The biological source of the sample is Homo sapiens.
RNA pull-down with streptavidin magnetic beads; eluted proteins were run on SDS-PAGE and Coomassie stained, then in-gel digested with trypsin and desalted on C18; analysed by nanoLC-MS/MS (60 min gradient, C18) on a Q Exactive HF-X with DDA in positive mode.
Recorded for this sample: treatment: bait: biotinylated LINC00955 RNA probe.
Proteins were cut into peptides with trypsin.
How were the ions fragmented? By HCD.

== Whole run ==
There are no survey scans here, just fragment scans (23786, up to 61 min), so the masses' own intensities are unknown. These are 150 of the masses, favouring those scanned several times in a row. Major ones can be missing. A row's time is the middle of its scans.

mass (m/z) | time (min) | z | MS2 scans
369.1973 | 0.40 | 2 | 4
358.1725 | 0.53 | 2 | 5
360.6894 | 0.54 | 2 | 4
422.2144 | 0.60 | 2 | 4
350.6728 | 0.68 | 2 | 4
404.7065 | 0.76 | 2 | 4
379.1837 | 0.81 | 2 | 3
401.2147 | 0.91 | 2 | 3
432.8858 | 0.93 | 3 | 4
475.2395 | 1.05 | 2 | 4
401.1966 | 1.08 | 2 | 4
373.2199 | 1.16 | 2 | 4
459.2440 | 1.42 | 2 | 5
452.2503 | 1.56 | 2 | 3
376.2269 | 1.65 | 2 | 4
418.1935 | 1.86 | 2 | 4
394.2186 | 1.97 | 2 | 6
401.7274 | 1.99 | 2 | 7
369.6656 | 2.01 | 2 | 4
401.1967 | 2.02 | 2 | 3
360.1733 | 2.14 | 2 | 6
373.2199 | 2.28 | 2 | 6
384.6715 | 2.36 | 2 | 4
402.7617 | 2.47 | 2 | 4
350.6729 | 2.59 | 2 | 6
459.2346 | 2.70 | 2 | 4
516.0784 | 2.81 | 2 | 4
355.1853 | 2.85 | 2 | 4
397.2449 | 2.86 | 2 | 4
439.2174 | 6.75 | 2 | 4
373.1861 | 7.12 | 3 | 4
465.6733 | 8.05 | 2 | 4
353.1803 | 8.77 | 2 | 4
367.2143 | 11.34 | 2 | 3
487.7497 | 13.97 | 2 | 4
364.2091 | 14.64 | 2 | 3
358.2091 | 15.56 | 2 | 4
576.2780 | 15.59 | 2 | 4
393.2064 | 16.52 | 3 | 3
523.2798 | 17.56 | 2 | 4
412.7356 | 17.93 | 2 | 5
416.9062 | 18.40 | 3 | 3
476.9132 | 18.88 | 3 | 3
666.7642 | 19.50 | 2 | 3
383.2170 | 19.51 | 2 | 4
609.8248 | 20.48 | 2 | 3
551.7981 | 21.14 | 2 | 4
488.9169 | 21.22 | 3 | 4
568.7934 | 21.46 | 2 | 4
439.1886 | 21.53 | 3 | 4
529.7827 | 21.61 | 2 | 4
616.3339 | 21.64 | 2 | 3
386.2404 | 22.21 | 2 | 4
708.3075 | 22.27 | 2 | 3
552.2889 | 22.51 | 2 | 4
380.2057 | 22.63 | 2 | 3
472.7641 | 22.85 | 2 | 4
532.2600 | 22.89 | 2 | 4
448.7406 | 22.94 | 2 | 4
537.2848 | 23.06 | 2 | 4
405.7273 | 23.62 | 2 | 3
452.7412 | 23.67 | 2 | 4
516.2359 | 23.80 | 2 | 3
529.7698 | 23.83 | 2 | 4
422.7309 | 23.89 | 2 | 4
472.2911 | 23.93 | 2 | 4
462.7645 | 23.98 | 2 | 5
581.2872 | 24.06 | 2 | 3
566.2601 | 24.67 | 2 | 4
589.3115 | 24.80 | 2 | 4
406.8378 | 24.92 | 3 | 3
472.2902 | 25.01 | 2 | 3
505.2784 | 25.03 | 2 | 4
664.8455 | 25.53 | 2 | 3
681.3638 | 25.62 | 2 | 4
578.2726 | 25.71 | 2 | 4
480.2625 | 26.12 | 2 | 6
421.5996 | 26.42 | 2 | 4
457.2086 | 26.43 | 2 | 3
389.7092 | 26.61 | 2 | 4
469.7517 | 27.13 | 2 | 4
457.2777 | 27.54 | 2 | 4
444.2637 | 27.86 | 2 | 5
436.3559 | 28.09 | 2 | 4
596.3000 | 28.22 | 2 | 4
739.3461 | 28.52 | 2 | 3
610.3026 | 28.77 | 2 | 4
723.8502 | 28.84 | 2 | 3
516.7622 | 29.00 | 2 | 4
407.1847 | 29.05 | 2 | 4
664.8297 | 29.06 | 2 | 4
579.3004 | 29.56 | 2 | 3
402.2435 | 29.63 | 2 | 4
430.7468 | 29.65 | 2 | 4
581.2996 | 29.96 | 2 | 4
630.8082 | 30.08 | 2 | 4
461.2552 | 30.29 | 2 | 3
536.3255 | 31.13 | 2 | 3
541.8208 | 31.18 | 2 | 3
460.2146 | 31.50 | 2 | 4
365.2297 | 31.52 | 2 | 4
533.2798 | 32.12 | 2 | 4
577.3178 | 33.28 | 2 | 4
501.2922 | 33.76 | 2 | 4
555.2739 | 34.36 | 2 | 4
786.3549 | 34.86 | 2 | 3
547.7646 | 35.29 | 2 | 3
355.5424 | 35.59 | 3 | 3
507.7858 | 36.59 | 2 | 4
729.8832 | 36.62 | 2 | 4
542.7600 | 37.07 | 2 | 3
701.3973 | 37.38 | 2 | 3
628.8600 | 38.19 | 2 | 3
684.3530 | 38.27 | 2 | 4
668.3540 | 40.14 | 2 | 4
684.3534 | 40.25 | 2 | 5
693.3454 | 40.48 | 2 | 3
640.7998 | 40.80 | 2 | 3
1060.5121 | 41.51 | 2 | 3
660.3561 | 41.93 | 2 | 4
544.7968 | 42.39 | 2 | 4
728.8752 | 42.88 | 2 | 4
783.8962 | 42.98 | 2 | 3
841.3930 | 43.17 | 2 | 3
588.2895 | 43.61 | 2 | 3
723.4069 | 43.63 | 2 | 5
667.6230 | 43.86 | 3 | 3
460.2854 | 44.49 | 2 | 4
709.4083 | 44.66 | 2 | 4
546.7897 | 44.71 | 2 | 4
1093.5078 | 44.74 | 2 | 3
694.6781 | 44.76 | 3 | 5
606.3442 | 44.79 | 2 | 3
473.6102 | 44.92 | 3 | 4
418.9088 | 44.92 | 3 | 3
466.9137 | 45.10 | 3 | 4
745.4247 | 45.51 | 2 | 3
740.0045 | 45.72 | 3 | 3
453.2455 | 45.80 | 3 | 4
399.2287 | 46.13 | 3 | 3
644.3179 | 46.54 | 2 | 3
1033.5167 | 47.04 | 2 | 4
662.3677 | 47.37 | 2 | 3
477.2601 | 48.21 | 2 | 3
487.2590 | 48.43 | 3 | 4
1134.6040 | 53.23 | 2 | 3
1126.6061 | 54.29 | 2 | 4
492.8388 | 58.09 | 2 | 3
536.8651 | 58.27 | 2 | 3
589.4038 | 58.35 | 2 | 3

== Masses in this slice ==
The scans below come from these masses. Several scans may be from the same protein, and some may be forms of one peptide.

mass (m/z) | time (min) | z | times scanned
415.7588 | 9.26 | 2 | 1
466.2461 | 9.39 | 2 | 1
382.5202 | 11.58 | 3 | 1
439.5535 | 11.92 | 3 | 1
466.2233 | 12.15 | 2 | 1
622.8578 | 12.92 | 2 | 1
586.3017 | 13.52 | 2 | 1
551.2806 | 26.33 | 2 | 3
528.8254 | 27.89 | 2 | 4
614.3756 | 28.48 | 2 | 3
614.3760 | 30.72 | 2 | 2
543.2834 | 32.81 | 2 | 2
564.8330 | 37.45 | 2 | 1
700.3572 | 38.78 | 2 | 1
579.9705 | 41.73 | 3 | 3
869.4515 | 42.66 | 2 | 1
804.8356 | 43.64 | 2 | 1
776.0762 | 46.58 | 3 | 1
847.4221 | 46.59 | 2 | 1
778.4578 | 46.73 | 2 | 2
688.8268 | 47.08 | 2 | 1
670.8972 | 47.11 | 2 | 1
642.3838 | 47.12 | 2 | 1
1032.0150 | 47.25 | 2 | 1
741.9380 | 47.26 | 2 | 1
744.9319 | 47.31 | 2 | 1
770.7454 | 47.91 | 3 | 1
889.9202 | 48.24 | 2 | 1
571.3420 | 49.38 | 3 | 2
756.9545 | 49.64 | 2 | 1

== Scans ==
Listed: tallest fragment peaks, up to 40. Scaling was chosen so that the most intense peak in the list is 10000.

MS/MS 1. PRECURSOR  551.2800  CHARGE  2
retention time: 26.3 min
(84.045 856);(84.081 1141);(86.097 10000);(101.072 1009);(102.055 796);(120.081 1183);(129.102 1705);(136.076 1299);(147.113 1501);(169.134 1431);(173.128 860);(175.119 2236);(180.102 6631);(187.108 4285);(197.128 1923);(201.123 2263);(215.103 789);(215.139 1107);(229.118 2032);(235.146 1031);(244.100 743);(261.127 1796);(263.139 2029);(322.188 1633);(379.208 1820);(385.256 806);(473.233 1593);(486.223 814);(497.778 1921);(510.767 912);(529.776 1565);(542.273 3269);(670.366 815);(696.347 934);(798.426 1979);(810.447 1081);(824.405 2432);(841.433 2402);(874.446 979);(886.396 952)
Proposed sequence: IM[Oxidation]QK[Carbamyl]YGFR
Probability correct: 0.75
From: Splicing factor 45 (RBM17, Q96I25), if the peptide is right
Labelled peaks: imm Q-NH3 84.045, imm L/I 86.097, imm Q 101.072, imm F 120.081, imm Y 136.076, y_1 175.119, b_2-CH4SO 197.128, b_2 261.127, y_2 322.188, y_3 379.208, y_7-NH3^2+ 486.223, y_4 542.273, y_5-NH3 696.347, y_6-NH3 824.405, y_6 841.433

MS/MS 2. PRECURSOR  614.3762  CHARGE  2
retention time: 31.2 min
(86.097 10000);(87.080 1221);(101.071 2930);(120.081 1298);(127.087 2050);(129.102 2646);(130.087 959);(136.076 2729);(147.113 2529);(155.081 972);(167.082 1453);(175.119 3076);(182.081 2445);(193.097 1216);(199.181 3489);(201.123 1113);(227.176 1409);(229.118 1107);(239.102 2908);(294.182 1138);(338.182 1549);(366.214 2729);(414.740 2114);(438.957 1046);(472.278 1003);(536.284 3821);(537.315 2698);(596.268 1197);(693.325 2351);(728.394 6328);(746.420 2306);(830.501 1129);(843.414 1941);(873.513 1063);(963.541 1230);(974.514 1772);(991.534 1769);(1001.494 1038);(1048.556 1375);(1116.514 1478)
Proposed sequence: LLQSQLQVK[Carbamyl]K
Probability correct: 0.35
From: Splicing factor 45 (RBM17, Q96I25), if the peptide is right
Labelled peaks: imm L/I 86.097, imm Q 101.071, y_1-H2O 129.102, y_1-NH3 130.087, y_1 147.113, a_2 199.181, b_2 227.176, y_7 873.513

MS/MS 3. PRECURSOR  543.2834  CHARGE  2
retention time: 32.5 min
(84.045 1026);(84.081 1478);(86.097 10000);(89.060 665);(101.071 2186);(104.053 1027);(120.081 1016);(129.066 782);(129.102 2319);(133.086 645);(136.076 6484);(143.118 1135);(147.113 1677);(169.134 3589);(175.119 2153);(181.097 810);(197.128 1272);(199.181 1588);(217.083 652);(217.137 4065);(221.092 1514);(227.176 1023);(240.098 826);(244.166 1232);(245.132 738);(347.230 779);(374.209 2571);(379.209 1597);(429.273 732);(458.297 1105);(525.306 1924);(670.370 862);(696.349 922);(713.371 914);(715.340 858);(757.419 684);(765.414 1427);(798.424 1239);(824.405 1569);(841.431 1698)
Proposed sequence: IMQK[Carbamyl]YGFR
Probability correct: 0.85
From: Splicing factor 45 (RBM17, Q96I25)
Labelled peaks: imm Q-NH3 84.045, imm L/I 86.097, imm Q 101.071, imm M 104.053, imm F 120.081, imm Y 136.076, y_1 175.119, a_2 217.137, int(YG) 221.092, b_2 245.132, y_3 379.209, y_5-NH3 696.349, y_5 713.371, y_6-NH3 824.405, y_6 841.431

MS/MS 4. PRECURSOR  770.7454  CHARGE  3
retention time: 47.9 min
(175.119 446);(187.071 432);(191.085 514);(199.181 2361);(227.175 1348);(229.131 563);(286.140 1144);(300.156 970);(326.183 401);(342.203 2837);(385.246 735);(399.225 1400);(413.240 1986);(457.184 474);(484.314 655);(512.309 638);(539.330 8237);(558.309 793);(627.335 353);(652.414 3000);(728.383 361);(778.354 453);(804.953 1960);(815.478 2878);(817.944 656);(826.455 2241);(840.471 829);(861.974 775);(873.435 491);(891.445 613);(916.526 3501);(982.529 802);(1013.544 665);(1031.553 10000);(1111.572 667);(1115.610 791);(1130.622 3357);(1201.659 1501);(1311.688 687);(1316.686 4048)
Proposed sequence: not identified

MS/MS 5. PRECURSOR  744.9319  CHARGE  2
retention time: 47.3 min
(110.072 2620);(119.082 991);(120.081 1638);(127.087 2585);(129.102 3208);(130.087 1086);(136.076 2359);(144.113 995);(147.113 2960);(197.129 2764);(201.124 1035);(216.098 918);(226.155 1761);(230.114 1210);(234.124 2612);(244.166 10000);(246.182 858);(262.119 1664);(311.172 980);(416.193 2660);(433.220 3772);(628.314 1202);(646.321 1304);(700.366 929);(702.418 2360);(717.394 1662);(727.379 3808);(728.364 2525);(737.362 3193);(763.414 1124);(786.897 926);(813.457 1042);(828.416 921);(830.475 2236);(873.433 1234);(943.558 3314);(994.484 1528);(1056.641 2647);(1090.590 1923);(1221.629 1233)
Proposed sequence: NFK[Carbamyl]LLQSQLQVK
Probability correct: 0.90
From: Splicing factor 45 (RBM17, Q96I25)
Labelled peaks: imm F 120.081, y_1-H2O 129.102, y_1-NH3 130.087, y_1 147.113, a_2 234.124, y_2 246.182, b_2 262.119, b_3-NH3 416.193, b_3 433.220, y_6 702.418, y_7 830.475, y_8 943.558, y_9 1056.641

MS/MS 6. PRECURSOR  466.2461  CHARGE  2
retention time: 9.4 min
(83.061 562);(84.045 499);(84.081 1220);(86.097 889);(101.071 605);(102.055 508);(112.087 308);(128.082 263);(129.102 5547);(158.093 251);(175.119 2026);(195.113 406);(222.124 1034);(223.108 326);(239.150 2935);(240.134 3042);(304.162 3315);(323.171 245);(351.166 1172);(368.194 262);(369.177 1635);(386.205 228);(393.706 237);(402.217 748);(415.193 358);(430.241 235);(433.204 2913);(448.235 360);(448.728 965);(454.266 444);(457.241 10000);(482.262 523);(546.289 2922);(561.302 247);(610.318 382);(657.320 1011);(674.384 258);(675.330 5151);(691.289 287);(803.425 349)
Proposed sequence: QKEIEER
Probability correct: 0.99
From: Splicing factor 45 (RBM17, Q96I25) (or a close relative)
Labelled peaks: imm E-H2O 84.045, imm K-NH3 84.081, imm L/I 86.097, a_1 101.071, imm E 102.055, imm R-NH3 112.087, y_1-NH3 158.093, y_1 175.119, b_2-H2O 239.150, b_2-NH3 240.134, y_2 304.162, b_3-H2O 368.194, b_3-NH3 369.177, b_3 386.205, y_6-NH3^2+ 393.706, y_6^2+ 402.217, y_3-H2O 415.193, y_3 433.204, p-H2O^2+ 457.241, b_4-NH3 482.262, y_4 546.289, b_5-H2O 610.318, y_5-H2O 657.320, y_5 675.330, y_6 803.425

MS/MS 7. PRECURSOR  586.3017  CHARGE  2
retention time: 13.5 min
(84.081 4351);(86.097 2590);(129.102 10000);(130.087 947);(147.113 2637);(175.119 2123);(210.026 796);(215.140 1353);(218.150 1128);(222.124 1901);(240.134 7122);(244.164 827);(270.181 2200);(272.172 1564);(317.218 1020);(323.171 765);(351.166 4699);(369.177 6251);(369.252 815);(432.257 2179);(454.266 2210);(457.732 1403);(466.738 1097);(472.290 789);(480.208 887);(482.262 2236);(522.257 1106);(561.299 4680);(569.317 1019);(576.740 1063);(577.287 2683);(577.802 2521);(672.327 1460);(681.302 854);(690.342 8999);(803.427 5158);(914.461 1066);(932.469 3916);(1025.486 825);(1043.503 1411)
Proposed sequence: [Gln->pyro-Glu]-QKEIEEREK
Probability correct: 0.99
From: Splicing factor 45 (RBM17, Q96I25)
Labelled peaks: imm K-NH3 84.081, imm L/I 86.097, y_1-H2O 129.102, y_1-NH3 130.087, y_1 147.113, b_2-H2O 222.124, b_2 240.134, b_3-H2O 351.166, b_3 369.177, y_3 432.257, a_4 454.266, y_7-H2O^2+ 457.732, y_7^2+ 466.738, b_4 482.262, y_4 561.299, y_5-H2O 672.327, y_5 690.342, y_6 803.427, y_7-H2O 914.461, y_7 932.469, b_8 1025.486

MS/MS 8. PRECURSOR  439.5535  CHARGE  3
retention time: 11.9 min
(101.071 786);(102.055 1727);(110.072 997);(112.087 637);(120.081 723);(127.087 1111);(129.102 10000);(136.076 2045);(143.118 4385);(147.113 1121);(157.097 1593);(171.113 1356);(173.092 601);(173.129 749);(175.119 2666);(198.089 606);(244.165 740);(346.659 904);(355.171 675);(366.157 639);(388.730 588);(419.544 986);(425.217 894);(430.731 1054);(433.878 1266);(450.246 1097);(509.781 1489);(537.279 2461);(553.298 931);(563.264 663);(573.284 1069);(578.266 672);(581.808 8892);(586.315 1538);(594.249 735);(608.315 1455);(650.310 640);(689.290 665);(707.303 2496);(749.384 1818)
Proposed sequence: K[Carbamyl]DRHEASGFAR
Probability correct: 0.75
Also possible: [Carbamyl]-KDRHEASGFAR (0.05)
The doubt is over which residue is modified.
From: Splicing factor 45 (RBM17, Q96I25), if the peptide is right
Labelled peaks (first sequence): imm E 102.055, imm H 110.072, imm R-NH3 112.087, imm F 120.081, y_1 175.119, b_5-NH3^2+ 346.659, b_5^2+ 355.171, p-NH3^3+ 433.878, y_4 450.246, y_5 537.279, b_4-NH3 563.264, y_6 608.315

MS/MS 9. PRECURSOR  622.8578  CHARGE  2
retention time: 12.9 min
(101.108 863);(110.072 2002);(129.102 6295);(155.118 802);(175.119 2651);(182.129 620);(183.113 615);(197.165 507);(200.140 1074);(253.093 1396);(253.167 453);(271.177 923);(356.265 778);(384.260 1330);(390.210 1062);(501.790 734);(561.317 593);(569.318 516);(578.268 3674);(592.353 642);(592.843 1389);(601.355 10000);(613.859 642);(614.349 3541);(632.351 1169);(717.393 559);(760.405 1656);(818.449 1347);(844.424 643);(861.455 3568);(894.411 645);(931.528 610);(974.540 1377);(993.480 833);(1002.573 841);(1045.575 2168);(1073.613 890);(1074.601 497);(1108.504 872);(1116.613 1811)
Proposed sequence: KAALTQAK[Carbamyl]SQR
Probability correct: 0.90
From: Splicing factor 45 (RBM17, Q96I25)
Labelled peaks: a_1 101.108, y_1 175.119, b_2-H2O 182.129, b_2-NH3 183.113, b_2 200.140, b_3-H2O 253.167, b_3 271.177, a_4 356.265, b_4 384.260, y_3 390.210, y_4 561.317, p-NH3^2+ 614.349, y_5 632.351, y_6 760.405, y_7-NH3 844.424, y_7 861.455, y_8 974.540, y_9 1045.575, y_10 1116.613

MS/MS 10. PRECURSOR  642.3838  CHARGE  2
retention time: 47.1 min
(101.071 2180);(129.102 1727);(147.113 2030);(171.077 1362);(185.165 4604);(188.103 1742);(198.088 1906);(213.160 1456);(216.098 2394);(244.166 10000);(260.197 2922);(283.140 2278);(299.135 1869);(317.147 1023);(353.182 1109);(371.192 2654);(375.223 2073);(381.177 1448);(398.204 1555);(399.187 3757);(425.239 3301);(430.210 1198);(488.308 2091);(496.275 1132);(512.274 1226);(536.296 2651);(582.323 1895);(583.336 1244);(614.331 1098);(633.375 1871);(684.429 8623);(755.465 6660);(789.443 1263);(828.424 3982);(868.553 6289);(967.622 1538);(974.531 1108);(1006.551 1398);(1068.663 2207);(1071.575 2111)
Proposed sequence: QSTVLAPVIDLK
Probability correct: 0.99
From: Splicing factor 45 (RBM17, Q96I25)
Labelled peaks: a_1 101.071, y_1-H2O 129.102, y_1 147.113, int(VL-CO) 185.165, a_2 188.103, b_2-H2O 198.088, int(VL) 213.160, b_2 216.098, y_2 260.197, b_3-H2O 299.135, b_3 317.147, y_3 375.223, b_4-H2O 398.204, b_4-NH3 399.187, int(PVID) 425.239, y_4 488.308, b_5-NH3 512.274, b_6-H2O 582.323, p-H2O^2+ 633.375, y_6 684.429, y_7 755.465, y_8 868.553, y_9 967.622, b_10-H2O 1006.551, y_10 1068.663

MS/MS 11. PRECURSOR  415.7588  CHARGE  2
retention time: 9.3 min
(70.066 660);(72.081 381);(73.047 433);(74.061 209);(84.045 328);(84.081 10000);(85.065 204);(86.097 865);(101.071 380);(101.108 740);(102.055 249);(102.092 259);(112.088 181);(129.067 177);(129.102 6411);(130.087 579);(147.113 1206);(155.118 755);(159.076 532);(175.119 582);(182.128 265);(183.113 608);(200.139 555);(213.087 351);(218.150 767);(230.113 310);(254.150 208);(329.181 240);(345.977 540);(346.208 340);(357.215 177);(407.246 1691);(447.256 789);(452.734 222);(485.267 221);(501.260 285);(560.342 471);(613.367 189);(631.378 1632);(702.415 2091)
Against scan 9, the neutral mass is about 414.20 Da lighter. Shared peaks include that scan's b_2. Shifted by that mass: scan 9's y_4 to 147.113 (y_1 here), y_5 to 218.150 (y_2 here), y_6 to 346.208 (y_3 here), y_7 to 447.256 (y_4 here), y_8 to 560.342 (y_5 here).
Proposed sequence: KAALTQAK
Probability correct: 0.99
From: Splicing factor 45 (RBM17, Q96I25)
Labelled peaks: imm T 74.061, imm Q-NH3 84.045, imm K-NH3 84.081, imm L/I 86.097, imm Q 101.071, a_1 101.108, y_1-H2O 129.102, y_1-NH3 130.087, y_1 147.113, b_2-H2O 182.128, b_2-NH3 183.113, b_2 200.139, y_2 218.150, b_3-NH3 254.150, y_3-NH3 329.181, y_3 346.208, int(AALT) 357.215, p-NH3^2+ 407.246, y_4 447.256, y_5 560.342, b_6 613.367, y_6 631.378, y_7 702.415

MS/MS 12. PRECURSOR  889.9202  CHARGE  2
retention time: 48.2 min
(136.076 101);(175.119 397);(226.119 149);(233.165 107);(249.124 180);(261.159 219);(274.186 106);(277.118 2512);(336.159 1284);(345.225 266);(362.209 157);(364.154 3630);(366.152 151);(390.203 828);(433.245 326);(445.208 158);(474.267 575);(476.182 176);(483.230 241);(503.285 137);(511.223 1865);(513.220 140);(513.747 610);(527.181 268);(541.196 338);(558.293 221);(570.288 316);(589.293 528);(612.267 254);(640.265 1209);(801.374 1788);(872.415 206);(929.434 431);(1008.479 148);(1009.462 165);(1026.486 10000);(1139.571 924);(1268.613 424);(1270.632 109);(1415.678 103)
Proposed sequence: C[Trioxidation]VIFEIPGAPDDEAVR
Probability correct: 0.85
From: Splicing factor 45 (RBM17, Q96I25)
Labelled peaks: y_1 175.119, int(PGA) 226.119, int(IF-CO) 233.165, int(FE-CO) 249.124, int(IF) 261.159, y_2 274.186, int(FE) 277.118, a_3 336.159, y_3 345.225, b_3 364.154, int(IFE) 390.203, y_4 474.267, a_4 483.230, int(IFEI) 503.285, b_4 511.223, y_10^2+ 513.747, y_11^2+ 570.288, y_5 589.293, a_5 612.267, b_5 640.265, y_7 801.374, y_8 872.415, y_9 929.434, y_10-H2O 1008.479, y_10-NH3 1009.462, y_10 1026.486, y_11 1139.571, y_12 1268.613, y_13 1415.678

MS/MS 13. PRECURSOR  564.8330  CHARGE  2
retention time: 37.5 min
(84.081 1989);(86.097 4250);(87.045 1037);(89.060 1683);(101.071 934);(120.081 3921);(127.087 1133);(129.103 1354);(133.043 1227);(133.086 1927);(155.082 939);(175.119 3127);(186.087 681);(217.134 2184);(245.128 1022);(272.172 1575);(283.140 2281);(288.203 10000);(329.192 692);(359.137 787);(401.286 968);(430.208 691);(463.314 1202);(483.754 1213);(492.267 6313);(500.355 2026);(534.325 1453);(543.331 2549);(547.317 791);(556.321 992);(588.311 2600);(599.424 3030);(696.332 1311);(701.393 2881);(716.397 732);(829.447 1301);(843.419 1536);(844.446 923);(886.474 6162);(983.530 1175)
Proposed sequence: C[Carbamidomethyl]PTK[Carbamyl]VVLLR
Probability correct: 0.55
Also possible: [Carbamyl]-C[Carbamidomethyl]PTKVVLLR (0.35)
The doubt is over which residue is modified.
From: Splicing factor 45 (RBM17, Q96I25)
Labelled peaks (first sequence): imm L/I 86.097, a_1 133.043, y_1 175.119, y_2 288.203, b_3 359.137, y_3 401.286, y_4 500.355, p-NH3^2+ 556.321, y_5 599.424

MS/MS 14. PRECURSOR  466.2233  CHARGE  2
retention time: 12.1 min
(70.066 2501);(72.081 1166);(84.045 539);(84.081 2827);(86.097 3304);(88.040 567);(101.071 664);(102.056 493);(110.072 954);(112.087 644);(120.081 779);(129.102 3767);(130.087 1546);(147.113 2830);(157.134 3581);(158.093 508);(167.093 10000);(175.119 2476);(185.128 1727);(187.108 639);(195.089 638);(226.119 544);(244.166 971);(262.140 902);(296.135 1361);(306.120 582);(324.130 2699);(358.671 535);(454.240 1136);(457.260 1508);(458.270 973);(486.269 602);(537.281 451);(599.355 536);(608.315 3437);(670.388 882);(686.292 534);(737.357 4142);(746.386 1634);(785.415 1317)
Proposed sequence: H[Carbamidomethyl]EASGFAR
Probability correct: 0.60
Also possible: [Carbamidomethyl]-HEASGFAR (0.30)
The doubt is over which residue is modified.
From: Splicing factor 45 (RBM17, Q96I25)
Labelled peaks (first sequence): imm E-H2O 84.045, imm E 102.056, imm H 110.072, imm R-NH3 112.087, imm F 120.081, y_1-NH3 158.093, a_1 167.093, y_1 175.119, a_2 296.135, b_2-H2O 306.120, b_2 324.130, y_5 537.281, y_6 608.315, b_6 686.292, y_7 737.357

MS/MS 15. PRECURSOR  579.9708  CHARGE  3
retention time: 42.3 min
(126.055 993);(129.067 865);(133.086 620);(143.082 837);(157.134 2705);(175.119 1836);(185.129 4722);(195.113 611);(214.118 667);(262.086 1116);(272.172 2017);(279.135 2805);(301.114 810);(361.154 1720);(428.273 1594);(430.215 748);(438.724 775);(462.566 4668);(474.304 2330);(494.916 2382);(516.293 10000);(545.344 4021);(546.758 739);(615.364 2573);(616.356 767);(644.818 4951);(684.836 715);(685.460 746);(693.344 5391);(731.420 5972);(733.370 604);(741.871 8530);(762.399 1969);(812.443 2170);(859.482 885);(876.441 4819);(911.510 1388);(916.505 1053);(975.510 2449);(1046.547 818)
Proposed sequence: AAIPPPVYEEQDRPR
Probability correct: 0.99
From: Splicing factor 45 (RBM17, Q96I25)
Labelled peaks: b_2 143.082, y_1 175.119, y_2 272.172, y_3 428.273, y_12^3+ 494.916, y_8^2+ 546.758, y_10^2+ 644.818, y_11-NH3^2+ 684.836, y_11^2+ 693.344, y_12^2+ 741.871

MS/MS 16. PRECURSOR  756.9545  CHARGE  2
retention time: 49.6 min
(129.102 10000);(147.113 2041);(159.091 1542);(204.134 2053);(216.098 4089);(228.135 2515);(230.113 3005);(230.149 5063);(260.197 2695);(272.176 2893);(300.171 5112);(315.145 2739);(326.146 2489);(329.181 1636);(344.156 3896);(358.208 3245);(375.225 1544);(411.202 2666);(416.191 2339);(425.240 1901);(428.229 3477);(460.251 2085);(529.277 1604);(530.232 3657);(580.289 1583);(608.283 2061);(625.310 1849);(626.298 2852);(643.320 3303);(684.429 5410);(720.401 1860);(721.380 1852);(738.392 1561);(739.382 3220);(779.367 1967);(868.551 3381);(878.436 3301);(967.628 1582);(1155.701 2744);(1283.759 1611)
Relative to scan 10, this peptide measures about 229.14 Da heavier. Shared peaks include scan 10's y_1, y_2, y_3, y_6, y_8 and y_9.
Proposed sequence: TKQSTVLAPVIDLK
Probability correct: 0.99
From: Splicing factor 45 (RBM17, Q96I25)
Labelled peaks: y_1-H2O 129.102, y_1 147.113, b_2 230.149, y_2 260.197, b_3 358.208, y_3 375.225, int(PVID) 425.240, y_6 684.429, y_8 868.551, y_9 967.628, y_11 1155.701, y_12 1283.759

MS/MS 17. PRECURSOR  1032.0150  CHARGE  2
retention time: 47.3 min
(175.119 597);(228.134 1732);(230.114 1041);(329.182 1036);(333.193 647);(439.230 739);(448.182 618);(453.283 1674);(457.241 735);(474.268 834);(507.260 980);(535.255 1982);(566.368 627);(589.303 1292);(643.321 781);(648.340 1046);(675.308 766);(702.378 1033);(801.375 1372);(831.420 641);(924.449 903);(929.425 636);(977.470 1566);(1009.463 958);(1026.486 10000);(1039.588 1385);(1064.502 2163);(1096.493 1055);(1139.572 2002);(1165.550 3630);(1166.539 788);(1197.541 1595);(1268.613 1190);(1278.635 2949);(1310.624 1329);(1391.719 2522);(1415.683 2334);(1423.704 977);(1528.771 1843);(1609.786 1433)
Relative to scan 12, this peptide measures about 284.19 Da heavier. Shared peaks include scan 12's y_1, y_4, y_7, y_9, y_10, y_11, y_12 and y_13. Shifted by that mass: that scan's b_3 to 648.340 (b_6 here), b_5 to 924.449 (b_8 here).
Proposed sequence: VGKC[Trioxidation]VIFEIPGAPDDEAVR
Probability correct: 0.80
From: Splicing factor 45 (RBM17, Q96I25), if the peptide is right
Labelled peaks: y_1 175.119, y_4-NH3 457.241, y_4 474.268, a_5 507.260, b_5 535.255, b_6 648.340, y_7 801.375, b_8 924.449, y_9 929.425, y_10-NH3 1009.463, y_10 1026.486, y_11 1139.572, y_12 1268.613, y_13 1415.683, y_14 1528.771

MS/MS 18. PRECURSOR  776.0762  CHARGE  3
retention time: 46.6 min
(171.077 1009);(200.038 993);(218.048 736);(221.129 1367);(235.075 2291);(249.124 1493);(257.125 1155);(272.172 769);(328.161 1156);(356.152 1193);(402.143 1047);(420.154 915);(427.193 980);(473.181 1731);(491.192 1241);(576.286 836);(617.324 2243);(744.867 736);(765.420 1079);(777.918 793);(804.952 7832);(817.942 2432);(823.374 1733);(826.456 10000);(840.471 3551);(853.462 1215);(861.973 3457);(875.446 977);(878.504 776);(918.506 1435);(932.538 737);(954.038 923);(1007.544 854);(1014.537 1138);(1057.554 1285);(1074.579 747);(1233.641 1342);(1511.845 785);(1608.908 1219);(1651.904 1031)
Proposed sequence: SM[Oxidation]GGAAIAPPTSLVEKDK[Carbamyl]ELPR
Probability correct: 0.20
Also possible: SM[Oxidation]GGAAIAPPTSLVEK[Carbamyl]DKELPR (0.15)
The doubt is over which residue is modified.
From: Splicing factor 45 (RBM17, Q96I25), if the peptide is right
Labelled peaks (first sequence): b_2-CH4SO 171.077, b_2 235.075, int(GGAA) 257.125, y_2 272.172, b_5-H2O 402.143, b_5 420.154, b_6-CH4SO 427.193, b_6-H2O 473.181, b_6 491.192, y_13^2+ 777.918, y_14-NH3^2+ 817.942, y_14^2+ 826.456, y_15-NH3^2+ 853.462, y_15^2+ 861.973, y_16^2+ 918.506, y_17^2+ 954.038, y_8 1057.554, y_14 1651.904

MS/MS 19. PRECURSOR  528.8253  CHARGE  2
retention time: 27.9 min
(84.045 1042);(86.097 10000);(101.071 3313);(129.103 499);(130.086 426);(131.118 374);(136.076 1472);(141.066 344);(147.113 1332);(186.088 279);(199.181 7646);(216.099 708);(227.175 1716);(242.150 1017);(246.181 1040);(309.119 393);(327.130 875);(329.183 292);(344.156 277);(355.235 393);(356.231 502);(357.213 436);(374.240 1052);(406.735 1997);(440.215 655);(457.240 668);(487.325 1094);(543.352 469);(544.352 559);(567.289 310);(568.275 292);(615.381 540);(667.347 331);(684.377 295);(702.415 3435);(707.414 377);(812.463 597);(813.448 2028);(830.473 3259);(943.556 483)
Compared with scan 5, the neutral mass is about 432.21 Da lighter. Shared peaks include that scan's y_1, y_2, y_6, y_7 and y_8.
Proposed sequence: LLQSQLQVK
Probability correct: 0.99
From: Splicing factor 45 (RBM17, Q96I25)
Labelled peaks: imm Q-NH3 84.045, imm L/I 86.097, imm Q 101.071, y_1-H2O 129.103, y_1-NH3 130.086, y_1 147.113, a_2 199.181, int(QS) 216.099, b_2 227.175, int(LQ) 242.150, y_2 246.181, int(LQS) 329.183, int(QSQ) 344.156, b_3 355.235, y_3-H2O 356.231, y_3-NH3 357.213, y_3 374.240, y_7-H2O^2+ 406.735, int(LQSQ) 457.240, y_4 487.325, y_5 615.381, y_6 702.415, y_7-H2O 812.463, y_7-NH3 813.448, y_7 830.473, y_8 943.556

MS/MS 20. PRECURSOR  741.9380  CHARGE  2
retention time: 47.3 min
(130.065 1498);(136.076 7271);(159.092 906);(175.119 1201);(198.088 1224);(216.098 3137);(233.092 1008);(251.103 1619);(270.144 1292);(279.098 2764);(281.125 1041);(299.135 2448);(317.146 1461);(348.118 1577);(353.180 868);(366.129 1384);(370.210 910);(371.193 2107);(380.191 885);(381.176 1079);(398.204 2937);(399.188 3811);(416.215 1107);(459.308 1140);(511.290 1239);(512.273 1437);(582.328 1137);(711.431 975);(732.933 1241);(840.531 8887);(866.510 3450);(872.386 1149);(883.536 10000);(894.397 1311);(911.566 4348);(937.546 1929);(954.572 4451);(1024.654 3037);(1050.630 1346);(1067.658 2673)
Against scan 10, the neutral mass is about 199.11 Da heavier. Shared peaks include that scan's b_2 and b_3. Moved by the same mass: scan 10's y_2 to 459.308 (y_3 here), y_6 to 883.536 (y_7 here), y_7 to 954.572 (y_8 here), y_8 to 1067.658 (y_9 here).
Proposed sequence: QSTVLAPVIDLK[Carbamyl]R
Probability correct: 0.90
From: Splicing factor 45 (RBM17, Q96I25)
Labelled peaks: y_1 175.119, b_2-H2O 198.088, b_2 216.098, b_3-H2O 299.135, b_3 317.146, b_4-H2O 398.204, b_4-NH3 399.188, b_4 416.215, y_3 459.308, b_5-H2O 511.290, b_5-NH3 512.273, b_6-H2O 582.328, p-H2O^2+ 732.933, y_7-NH3 866.510, y_7 883.536, y_8-NH3 937.546, y_8 954.572, y_9-NH3 1050.630, y_9 1067.658

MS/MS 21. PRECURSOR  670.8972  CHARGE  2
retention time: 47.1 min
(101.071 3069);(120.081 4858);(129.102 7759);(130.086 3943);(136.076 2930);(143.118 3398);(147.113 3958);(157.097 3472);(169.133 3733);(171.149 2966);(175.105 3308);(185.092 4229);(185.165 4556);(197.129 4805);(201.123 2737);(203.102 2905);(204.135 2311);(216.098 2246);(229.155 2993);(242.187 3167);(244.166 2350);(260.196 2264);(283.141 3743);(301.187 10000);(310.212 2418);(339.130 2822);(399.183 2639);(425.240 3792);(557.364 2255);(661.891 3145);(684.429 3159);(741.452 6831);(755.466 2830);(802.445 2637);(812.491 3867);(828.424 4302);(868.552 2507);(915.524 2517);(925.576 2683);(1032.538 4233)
Compared with scan 10, the neutral mass is about 57.03 Da heavier. Recurring here: scan 10's b_2, y_1 and y_2. Moved by the same mass: scan 10's y_6 to 741.452, y_7 to 812.491, y_8 to 925.576.
Proposed sequence: QSTVLAPVID[Carbamidomethyl]LK
Probability correct: 0.70
From: Splicing factor 45 (RBM17, Q96I25), if the peptide is right
Labelled peaks: a_1 101.071, y_1-H2O 129.102, y_1-NH3 130.086, y_1 147.113, b_2 216.098, y_2-H2O 242.187, y_2 260.196, int(PVI) 310.212, b_4-NH3 399.183, p-H2O^2+ 661.891, y_6 741.452, y_7 812.491, y_8 925.576

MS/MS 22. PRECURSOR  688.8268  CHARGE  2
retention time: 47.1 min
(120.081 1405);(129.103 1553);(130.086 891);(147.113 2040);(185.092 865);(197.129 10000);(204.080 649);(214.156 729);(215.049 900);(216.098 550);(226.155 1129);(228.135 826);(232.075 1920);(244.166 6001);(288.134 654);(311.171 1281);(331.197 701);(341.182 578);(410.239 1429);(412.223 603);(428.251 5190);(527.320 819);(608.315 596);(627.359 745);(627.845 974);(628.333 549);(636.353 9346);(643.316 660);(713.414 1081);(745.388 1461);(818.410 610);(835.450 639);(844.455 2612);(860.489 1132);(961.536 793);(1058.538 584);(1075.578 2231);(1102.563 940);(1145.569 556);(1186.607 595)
Proposed sequence: AC[Carbamidomethyl]FYNLDK[Carbamyl]FR
Probability correct: 0.40
From: Splicing factor 45 (RBM17, Q96I25), if the peptide is right
Labelled peaks: imm F 120.081, a_2 204.080, b_2 232.075, y_4 608.315, y_6-NH3 818.410, y_6 835.450, y_8 1145.569

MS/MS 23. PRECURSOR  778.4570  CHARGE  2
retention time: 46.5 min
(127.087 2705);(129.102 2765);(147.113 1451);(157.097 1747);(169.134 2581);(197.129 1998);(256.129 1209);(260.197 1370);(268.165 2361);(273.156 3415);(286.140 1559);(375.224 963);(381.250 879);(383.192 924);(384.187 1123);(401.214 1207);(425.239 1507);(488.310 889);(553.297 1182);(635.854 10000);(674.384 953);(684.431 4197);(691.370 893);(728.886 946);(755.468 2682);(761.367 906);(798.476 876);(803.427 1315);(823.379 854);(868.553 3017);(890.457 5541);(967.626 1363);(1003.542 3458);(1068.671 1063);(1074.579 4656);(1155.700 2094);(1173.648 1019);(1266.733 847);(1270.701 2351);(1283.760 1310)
Against scan 16, this peptide measures about 43.00 Da heavier. Shared peaks include scan 16's y_1, y_2, y_3, y_6, y_8, y_9, y_11 and y_12. Moved by the same mass: scan 16's b_2 to 273.156, b_3 to 401.214.
Proposed sequence: TK[Carbamyl]QSTVLAPVIDLK
Probability correct: 0.90
From: Splicing factor 45 (RBM17, Q96I25)
Labelled peaks: y_1-H2O 129.102, y_1 147.113, b_2-NH3 256.129, y_2 260.197, int(APV) 268.165, b_2 273.156, y_3 375.224, int(VLAP) 381.250, b_3-NH3 384.187, b_3 401.214, int(PVID) 425.239, y_4 488.310, y_6 684.431, y_7 755.468, y_8 868.553, y_9 967.626, y_10 1068.671, y_11 1155.700, y_12-NH3 1266.733, y_12 1283.760

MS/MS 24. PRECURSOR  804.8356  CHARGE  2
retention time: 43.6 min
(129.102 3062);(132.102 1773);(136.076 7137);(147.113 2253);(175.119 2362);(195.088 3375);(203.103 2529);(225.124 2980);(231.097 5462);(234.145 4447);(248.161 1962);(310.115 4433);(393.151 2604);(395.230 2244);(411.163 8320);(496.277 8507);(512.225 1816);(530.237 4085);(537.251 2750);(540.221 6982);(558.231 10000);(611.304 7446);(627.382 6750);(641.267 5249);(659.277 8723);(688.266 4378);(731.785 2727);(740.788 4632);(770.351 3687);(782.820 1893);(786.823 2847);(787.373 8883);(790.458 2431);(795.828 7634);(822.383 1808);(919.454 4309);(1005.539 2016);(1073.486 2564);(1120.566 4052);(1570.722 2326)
Proposed sequence: S[Phospho]LYDDLGVETSDSK
Probability correct: 0.45
Also possible: SLY[Phospho]DDLGVETSDSK (0.20)
The doubt is over which residue is modified.
From: Splicing factor 45 (RBM17, Q96I25), if the peptide is right
Labelled peaks (first sequence): y_1-H2O 129.102, imm Y 136.076, y_1 147.113, y_2 234.145, y_5 537.251, p-H2O^2+ 795.828, y_8 822.383

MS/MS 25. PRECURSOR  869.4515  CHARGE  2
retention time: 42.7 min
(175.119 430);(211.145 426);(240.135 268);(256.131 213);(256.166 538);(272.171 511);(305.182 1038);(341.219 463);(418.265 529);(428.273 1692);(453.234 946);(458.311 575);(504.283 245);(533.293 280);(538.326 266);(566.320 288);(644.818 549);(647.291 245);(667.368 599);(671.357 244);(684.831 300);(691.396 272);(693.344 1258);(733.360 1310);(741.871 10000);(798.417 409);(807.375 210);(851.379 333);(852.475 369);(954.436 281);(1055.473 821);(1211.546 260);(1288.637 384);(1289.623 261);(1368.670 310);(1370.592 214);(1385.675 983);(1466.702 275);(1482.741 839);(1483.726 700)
Same neutral mass as scan 15, in a different charge state and at about the same time. Shared peaks include scan 15's y_1, y_2, y_3, y_10^2+, y_11^2+ and y_12^2+.
Proposed sequence: AAIPPPVYEEQDRPR
Probability correct: 0.99
From: Splicing factor 45 (RBM17, Q96I25)
Labelled peaks: y_1 175.119, int(IP) 211.145, b_3 256.166, y_2 272.171, y_3 428.273, y_10^2+ 644.818, y_5 671.357, y_11-NH3^2+ 684.831, y_11^2+ 693.344, y_12-NH3^2+ 733.360, y_12^2+ 741.871, y_13^2+ 798.417, y_10 1288.637, y_11 1385.675, y_12 1482.741

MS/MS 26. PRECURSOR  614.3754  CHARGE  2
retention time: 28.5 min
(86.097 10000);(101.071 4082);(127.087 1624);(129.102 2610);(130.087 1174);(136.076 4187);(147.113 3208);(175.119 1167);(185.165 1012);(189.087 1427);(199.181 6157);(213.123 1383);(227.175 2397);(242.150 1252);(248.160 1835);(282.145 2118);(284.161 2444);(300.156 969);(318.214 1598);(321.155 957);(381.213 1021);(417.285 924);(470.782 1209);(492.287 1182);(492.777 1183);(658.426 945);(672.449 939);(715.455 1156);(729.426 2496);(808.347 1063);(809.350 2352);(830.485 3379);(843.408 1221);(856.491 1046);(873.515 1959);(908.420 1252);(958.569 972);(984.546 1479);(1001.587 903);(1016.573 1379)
Compared with scan 19, the neutral mass is about 171.10 Da heavier. The peaks in common include scan 19's b_2 and y_1. Moved by the same mass: that scan's y_2 to 417.285 (y_3 here), y_4 to 658.426 (y_5 here), y_6 to 873.515 (y_7 here).
Proposed sequence: LLQSQLQVK[Carbamyl]K
Probability correct: 0.90
From: Splicing factor 45 (RBM17, Q96I25)
Labelled peaks: imm L/I 86.097, imm Q 101.071, y_1-H2O 129.102, y_1-NH3 130.087, y_1 147.113, a_2 199.181, b_2 227.175, int(LQ) 242.150, y_2 318.214, y_3 417.285, y_8-H2O^2+ 492.287, y_8-NH3^2+ 492.777, y_5 658.426, y_7-NH3 856.491, y_7 873.515, y_8-NH3 984.546

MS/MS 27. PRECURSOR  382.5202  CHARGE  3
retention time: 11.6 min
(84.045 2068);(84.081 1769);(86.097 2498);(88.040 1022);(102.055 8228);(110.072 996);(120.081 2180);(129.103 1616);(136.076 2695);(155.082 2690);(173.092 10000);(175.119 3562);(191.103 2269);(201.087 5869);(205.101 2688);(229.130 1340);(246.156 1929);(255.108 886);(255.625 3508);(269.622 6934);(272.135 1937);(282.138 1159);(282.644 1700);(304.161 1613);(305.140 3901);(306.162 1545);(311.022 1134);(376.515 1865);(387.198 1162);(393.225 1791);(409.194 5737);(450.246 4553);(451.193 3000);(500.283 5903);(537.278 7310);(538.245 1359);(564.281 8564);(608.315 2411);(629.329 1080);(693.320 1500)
Proposed sequence: DRHEASGFAR
Probability correct: 0.99
From: Splicing factor 45 (RBM17, Q96I25)
Labelled peaks: imm E-H2O 84.045, a_1 88.040, imm E 102.055, imm H 110.072, imm F 120.081, int(EA-CO) 173.092, y_1 175.119, int(EA) 201.087, b_3^2+ 205.101, y_2-NH3 229.130, y_2 246.156, b_2-NH3 255.108, b_4^2+ 269.622, b_2 272.135, b_5^2+ 305.140, p-H2O^3+ 376.515, y_3 393.225, b_3 409.194, y_4 450.246, y_5 537.278, y_6 608.315

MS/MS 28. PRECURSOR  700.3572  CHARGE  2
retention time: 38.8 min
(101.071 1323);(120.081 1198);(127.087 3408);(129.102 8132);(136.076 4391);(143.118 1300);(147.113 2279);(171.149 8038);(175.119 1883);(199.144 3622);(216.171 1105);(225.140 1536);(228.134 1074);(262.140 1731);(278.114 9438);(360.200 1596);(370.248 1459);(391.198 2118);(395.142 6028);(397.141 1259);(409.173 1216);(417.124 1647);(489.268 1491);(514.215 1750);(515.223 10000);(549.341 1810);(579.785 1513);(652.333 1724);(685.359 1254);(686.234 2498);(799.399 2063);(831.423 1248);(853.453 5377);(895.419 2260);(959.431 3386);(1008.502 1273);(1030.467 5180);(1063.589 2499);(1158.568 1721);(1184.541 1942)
Proposed sequence: VVK[Carbamyl]AC[Carbamidomethyl]FYNLDK
Probability correct: 0.75
Also possible: [Carbamyl]-VVKAC[Carbamidomethyl]FYNLDK (0.15)
The doubt is over which residue is modified.
From: Splicing factor 45 (RBM17, Q96I25)
Labelled peaks (first sequence): imm F 120.081, y_1-H2O 129.102, imm Y 136.076, y_1 147.113, a_2 171.149, b_2 199.144, y_2 262.140, b_3 370.248, y_6-H2O^2+ 391.198, y_4 489.268, y_5 652.333, y_6 799.399, y_7 959.431, y_8 1030.467, y_9-NH3 1184.541

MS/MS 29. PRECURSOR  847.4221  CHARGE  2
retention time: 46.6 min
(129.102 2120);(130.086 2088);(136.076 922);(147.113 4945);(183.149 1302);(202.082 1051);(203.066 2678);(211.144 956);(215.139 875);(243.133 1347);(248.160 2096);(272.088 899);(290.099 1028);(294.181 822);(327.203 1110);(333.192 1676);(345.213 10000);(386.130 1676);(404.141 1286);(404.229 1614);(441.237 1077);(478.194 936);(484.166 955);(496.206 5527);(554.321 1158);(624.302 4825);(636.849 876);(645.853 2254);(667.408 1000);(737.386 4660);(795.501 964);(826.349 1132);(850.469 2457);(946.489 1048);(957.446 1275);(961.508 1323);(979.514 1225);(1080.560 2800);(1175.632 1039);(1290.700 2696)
Proposed sequence: SDSNPLTEILKC[Trioxidation]PTK
Probability correct: 0.90
From: Splicing factor 45 (RBM17, Q96I25)
Labelled peaks: y_1-H2O 129.102, y_1-NH3 130.086, y_1 147.113, int(PL-CO) 183.149, int(SN) 202.082, b_2 203.066, int(PL) 211.144, int(LT) 215.139, int(EI) 243.133, y_2 248.160, b_3-H2O 272.088, b_3 290.099, y_3-H2O 327.203, y_3 345.213, b_4-H2O 386.130, b_4 404.141, int(PLTE) 441.237, y_4-H2O 478.194, b_5-NH3 484.166, y_4 496.206, int(PLTEI) 554.321, y_5 624.302, y_11-H2O^2+ 636.849, y_11^2+ 645.853, y_6 737.386, y_7 850.469, b_9 957.446, y_8-H2O 961.508, y_8 979.514, y_9 1080.560, y_10-H2O 1175.632, y_11 1290.700

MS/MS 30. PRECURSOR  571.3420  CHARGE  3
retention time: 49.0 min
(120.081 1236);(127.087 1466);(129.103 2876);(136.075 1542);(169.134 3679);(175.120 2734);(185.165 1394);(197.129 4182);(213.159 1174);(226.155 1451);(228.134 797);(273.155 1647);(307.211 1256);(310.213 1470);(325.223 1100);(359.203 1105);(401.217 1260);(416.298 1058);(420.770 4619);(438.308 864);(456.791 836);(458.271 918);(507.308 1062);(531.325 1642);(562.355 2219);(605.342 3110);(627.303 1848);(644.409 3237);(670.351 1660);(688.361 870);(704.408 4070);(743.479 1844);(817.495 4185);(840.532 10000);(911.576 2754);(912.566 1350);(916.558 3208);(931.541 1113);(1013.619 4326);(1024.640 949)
Compared with scan 23, this peptide measures about 156.10 Da heavier. Shared peaks include that scan's b_2 and b_3. Shifted by that mass: scan 23's y_2 to 416.298 (y_3 here), y_3 to 531.325 (y_4 here), y_4 to 644.409 (y_5 here), y_6 to 840.532 (y_7 here), y_7 to 911.576 (y_8 here).
Proposed sequence: TK[Carbamyl]QSTVLAPVIDLKR
Probability correct: 0.65
Also possible: [Carbamyl]-TKQSTVLAPVIDLKR (0.25)
The doubt is over which residue is modified.
From: Splicing factor 45 (RBM17, Q96I25)
Labelled peaks (first sequence): int(PV-CO) 169.134, y_1 175.120, int(VL-CO) 185.165, int(PV) 197.129, int(VL) 213.159, b_2 273.155, int(PVI) 310.213, b_3 401.217, y_3 416.298, y_7^2+ 420.770, y_4 531.325, y_10^2+ 562.355, y_5 644.409, b_6-H2O 670.351, b_6 688.361, y_6 743.479, y_7 840.532, y_8 911.576, y_9 1024.640

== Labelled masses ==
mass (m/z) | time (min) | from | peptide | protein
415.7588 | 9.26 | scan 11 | KAALTQAK | RBM17
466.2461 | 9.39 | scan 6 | QKEIEER | RBM17 (or a close relative)
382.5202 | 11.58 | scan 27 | DRHEASGFAR | RBM17
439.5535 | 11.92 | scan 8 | K[Carbamyl]DRHEASGFAR (uncertain) | RBM17, if the peptide is right
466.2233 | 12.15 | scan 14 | H[Carbamidomethyl]EASGFAR (site uncertain) | RBM17
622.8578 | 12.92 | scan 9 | KAALTQAK[Carbamyl]SQR | RBM17
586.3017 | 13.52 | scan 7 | [Gln->pyro-Glu]-QKEIEEREK | RBM17
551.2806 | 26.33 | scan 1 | IM[Oxidation]QK[Carbamyl]YGFR (uncertain) | RBM17, if the peptide is right
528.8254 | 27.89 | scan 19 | LLQSQLQVK | RBM17
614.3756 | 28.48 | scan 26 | LLQSQLQVK[Carbamyl]K | RBM17
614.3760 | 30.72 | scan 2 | LLQSQLQVK[Carbamyl]K (only a guess) | RBM17, if the peptide is right
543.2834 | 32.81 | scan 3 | IMQK[Carbamyl]YGFR | RBM17
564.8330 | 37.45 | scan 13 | C[Carbamidomethyl]PTK[Carbamyl]VVLLR (site uncertain) | RBM17
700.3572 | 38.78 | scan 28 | VVK[Carbamyl]AC[Carbamidomethyl]FYNLDK (site uncertain) | RBM17
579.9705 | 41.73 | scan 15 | AAIPPPVYEEQDRPR | RBM17
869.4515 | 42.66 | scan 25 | AAIPPPVYEEQDRPR | RBM17
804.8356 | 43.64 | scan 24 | S[Phospho]LYDDLGVETSDSK (only a guess) | RBM17, if the peptide is right
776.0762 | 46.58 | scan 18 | SM[Oxidation]GGAAIAPPTSLVEKDK[Carbamyl]ELPR (only a guess) | RBM17, if the peptide is right
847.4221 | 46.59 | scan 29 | SDSNPLTEILKC[Trioxidation]PTK | RBM17
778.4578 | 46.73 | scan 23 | TK[Carbamyl]QSTVLAPVIDLK | RBM17
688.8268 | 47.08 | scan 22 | AC[Carbamidomethyl]FYNLDK[Carbamyl]FR (only a guess) | RBM17, if the peptide is right
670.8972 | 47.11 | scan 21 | QSTVLAPVID[Carbamidomethyl]LK (uncertain) | RBM17, if the peptide is right
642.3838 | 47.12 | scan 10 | QSTVLAPVIDLK | RBM17
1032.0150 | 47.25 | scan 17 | VGKC[Trioxidation]VIFEIPGAPDDEAVR (uncertain) | RBM17, if the peptide is right
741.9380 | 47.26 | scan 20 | QSTVLAPVIDLK[Carbamyl]R | RBM17
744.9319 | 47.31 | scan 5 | NFK[Carbamyl]LLQSQLQVK | RBM17
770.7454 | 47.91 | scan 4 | no label | -
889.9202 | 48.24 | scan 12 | C[Trioxidation]VIFEIPGAPDDEAVR | RBM17
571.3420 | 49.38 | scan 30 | TK[Carbamyl]QSTVLAPVIDLKR (site uncertain) | RBM17
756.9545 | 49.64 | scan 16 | TKQSTVLAPVIDLK | RBM17

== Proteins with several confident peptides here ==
- Scans 3, 5, 6, 7, 9, 10, 11, 12, 13, 14, 15, 16, 19, 20, 23, 25, 26, 27, 28, 29 and 30: 19 peptides of Splicing factor 45 (RBM17, Q96I25). These scans cover residues 22-59, 128-136, 140-149, 207-221, 242-249, 291-310, 339-354 and 381-391 of its 401 residues. 1 of the peptides could also come from a close relative. Scans 1, 2, 8, 17, 18, 21, 22 and 24 may belong here too.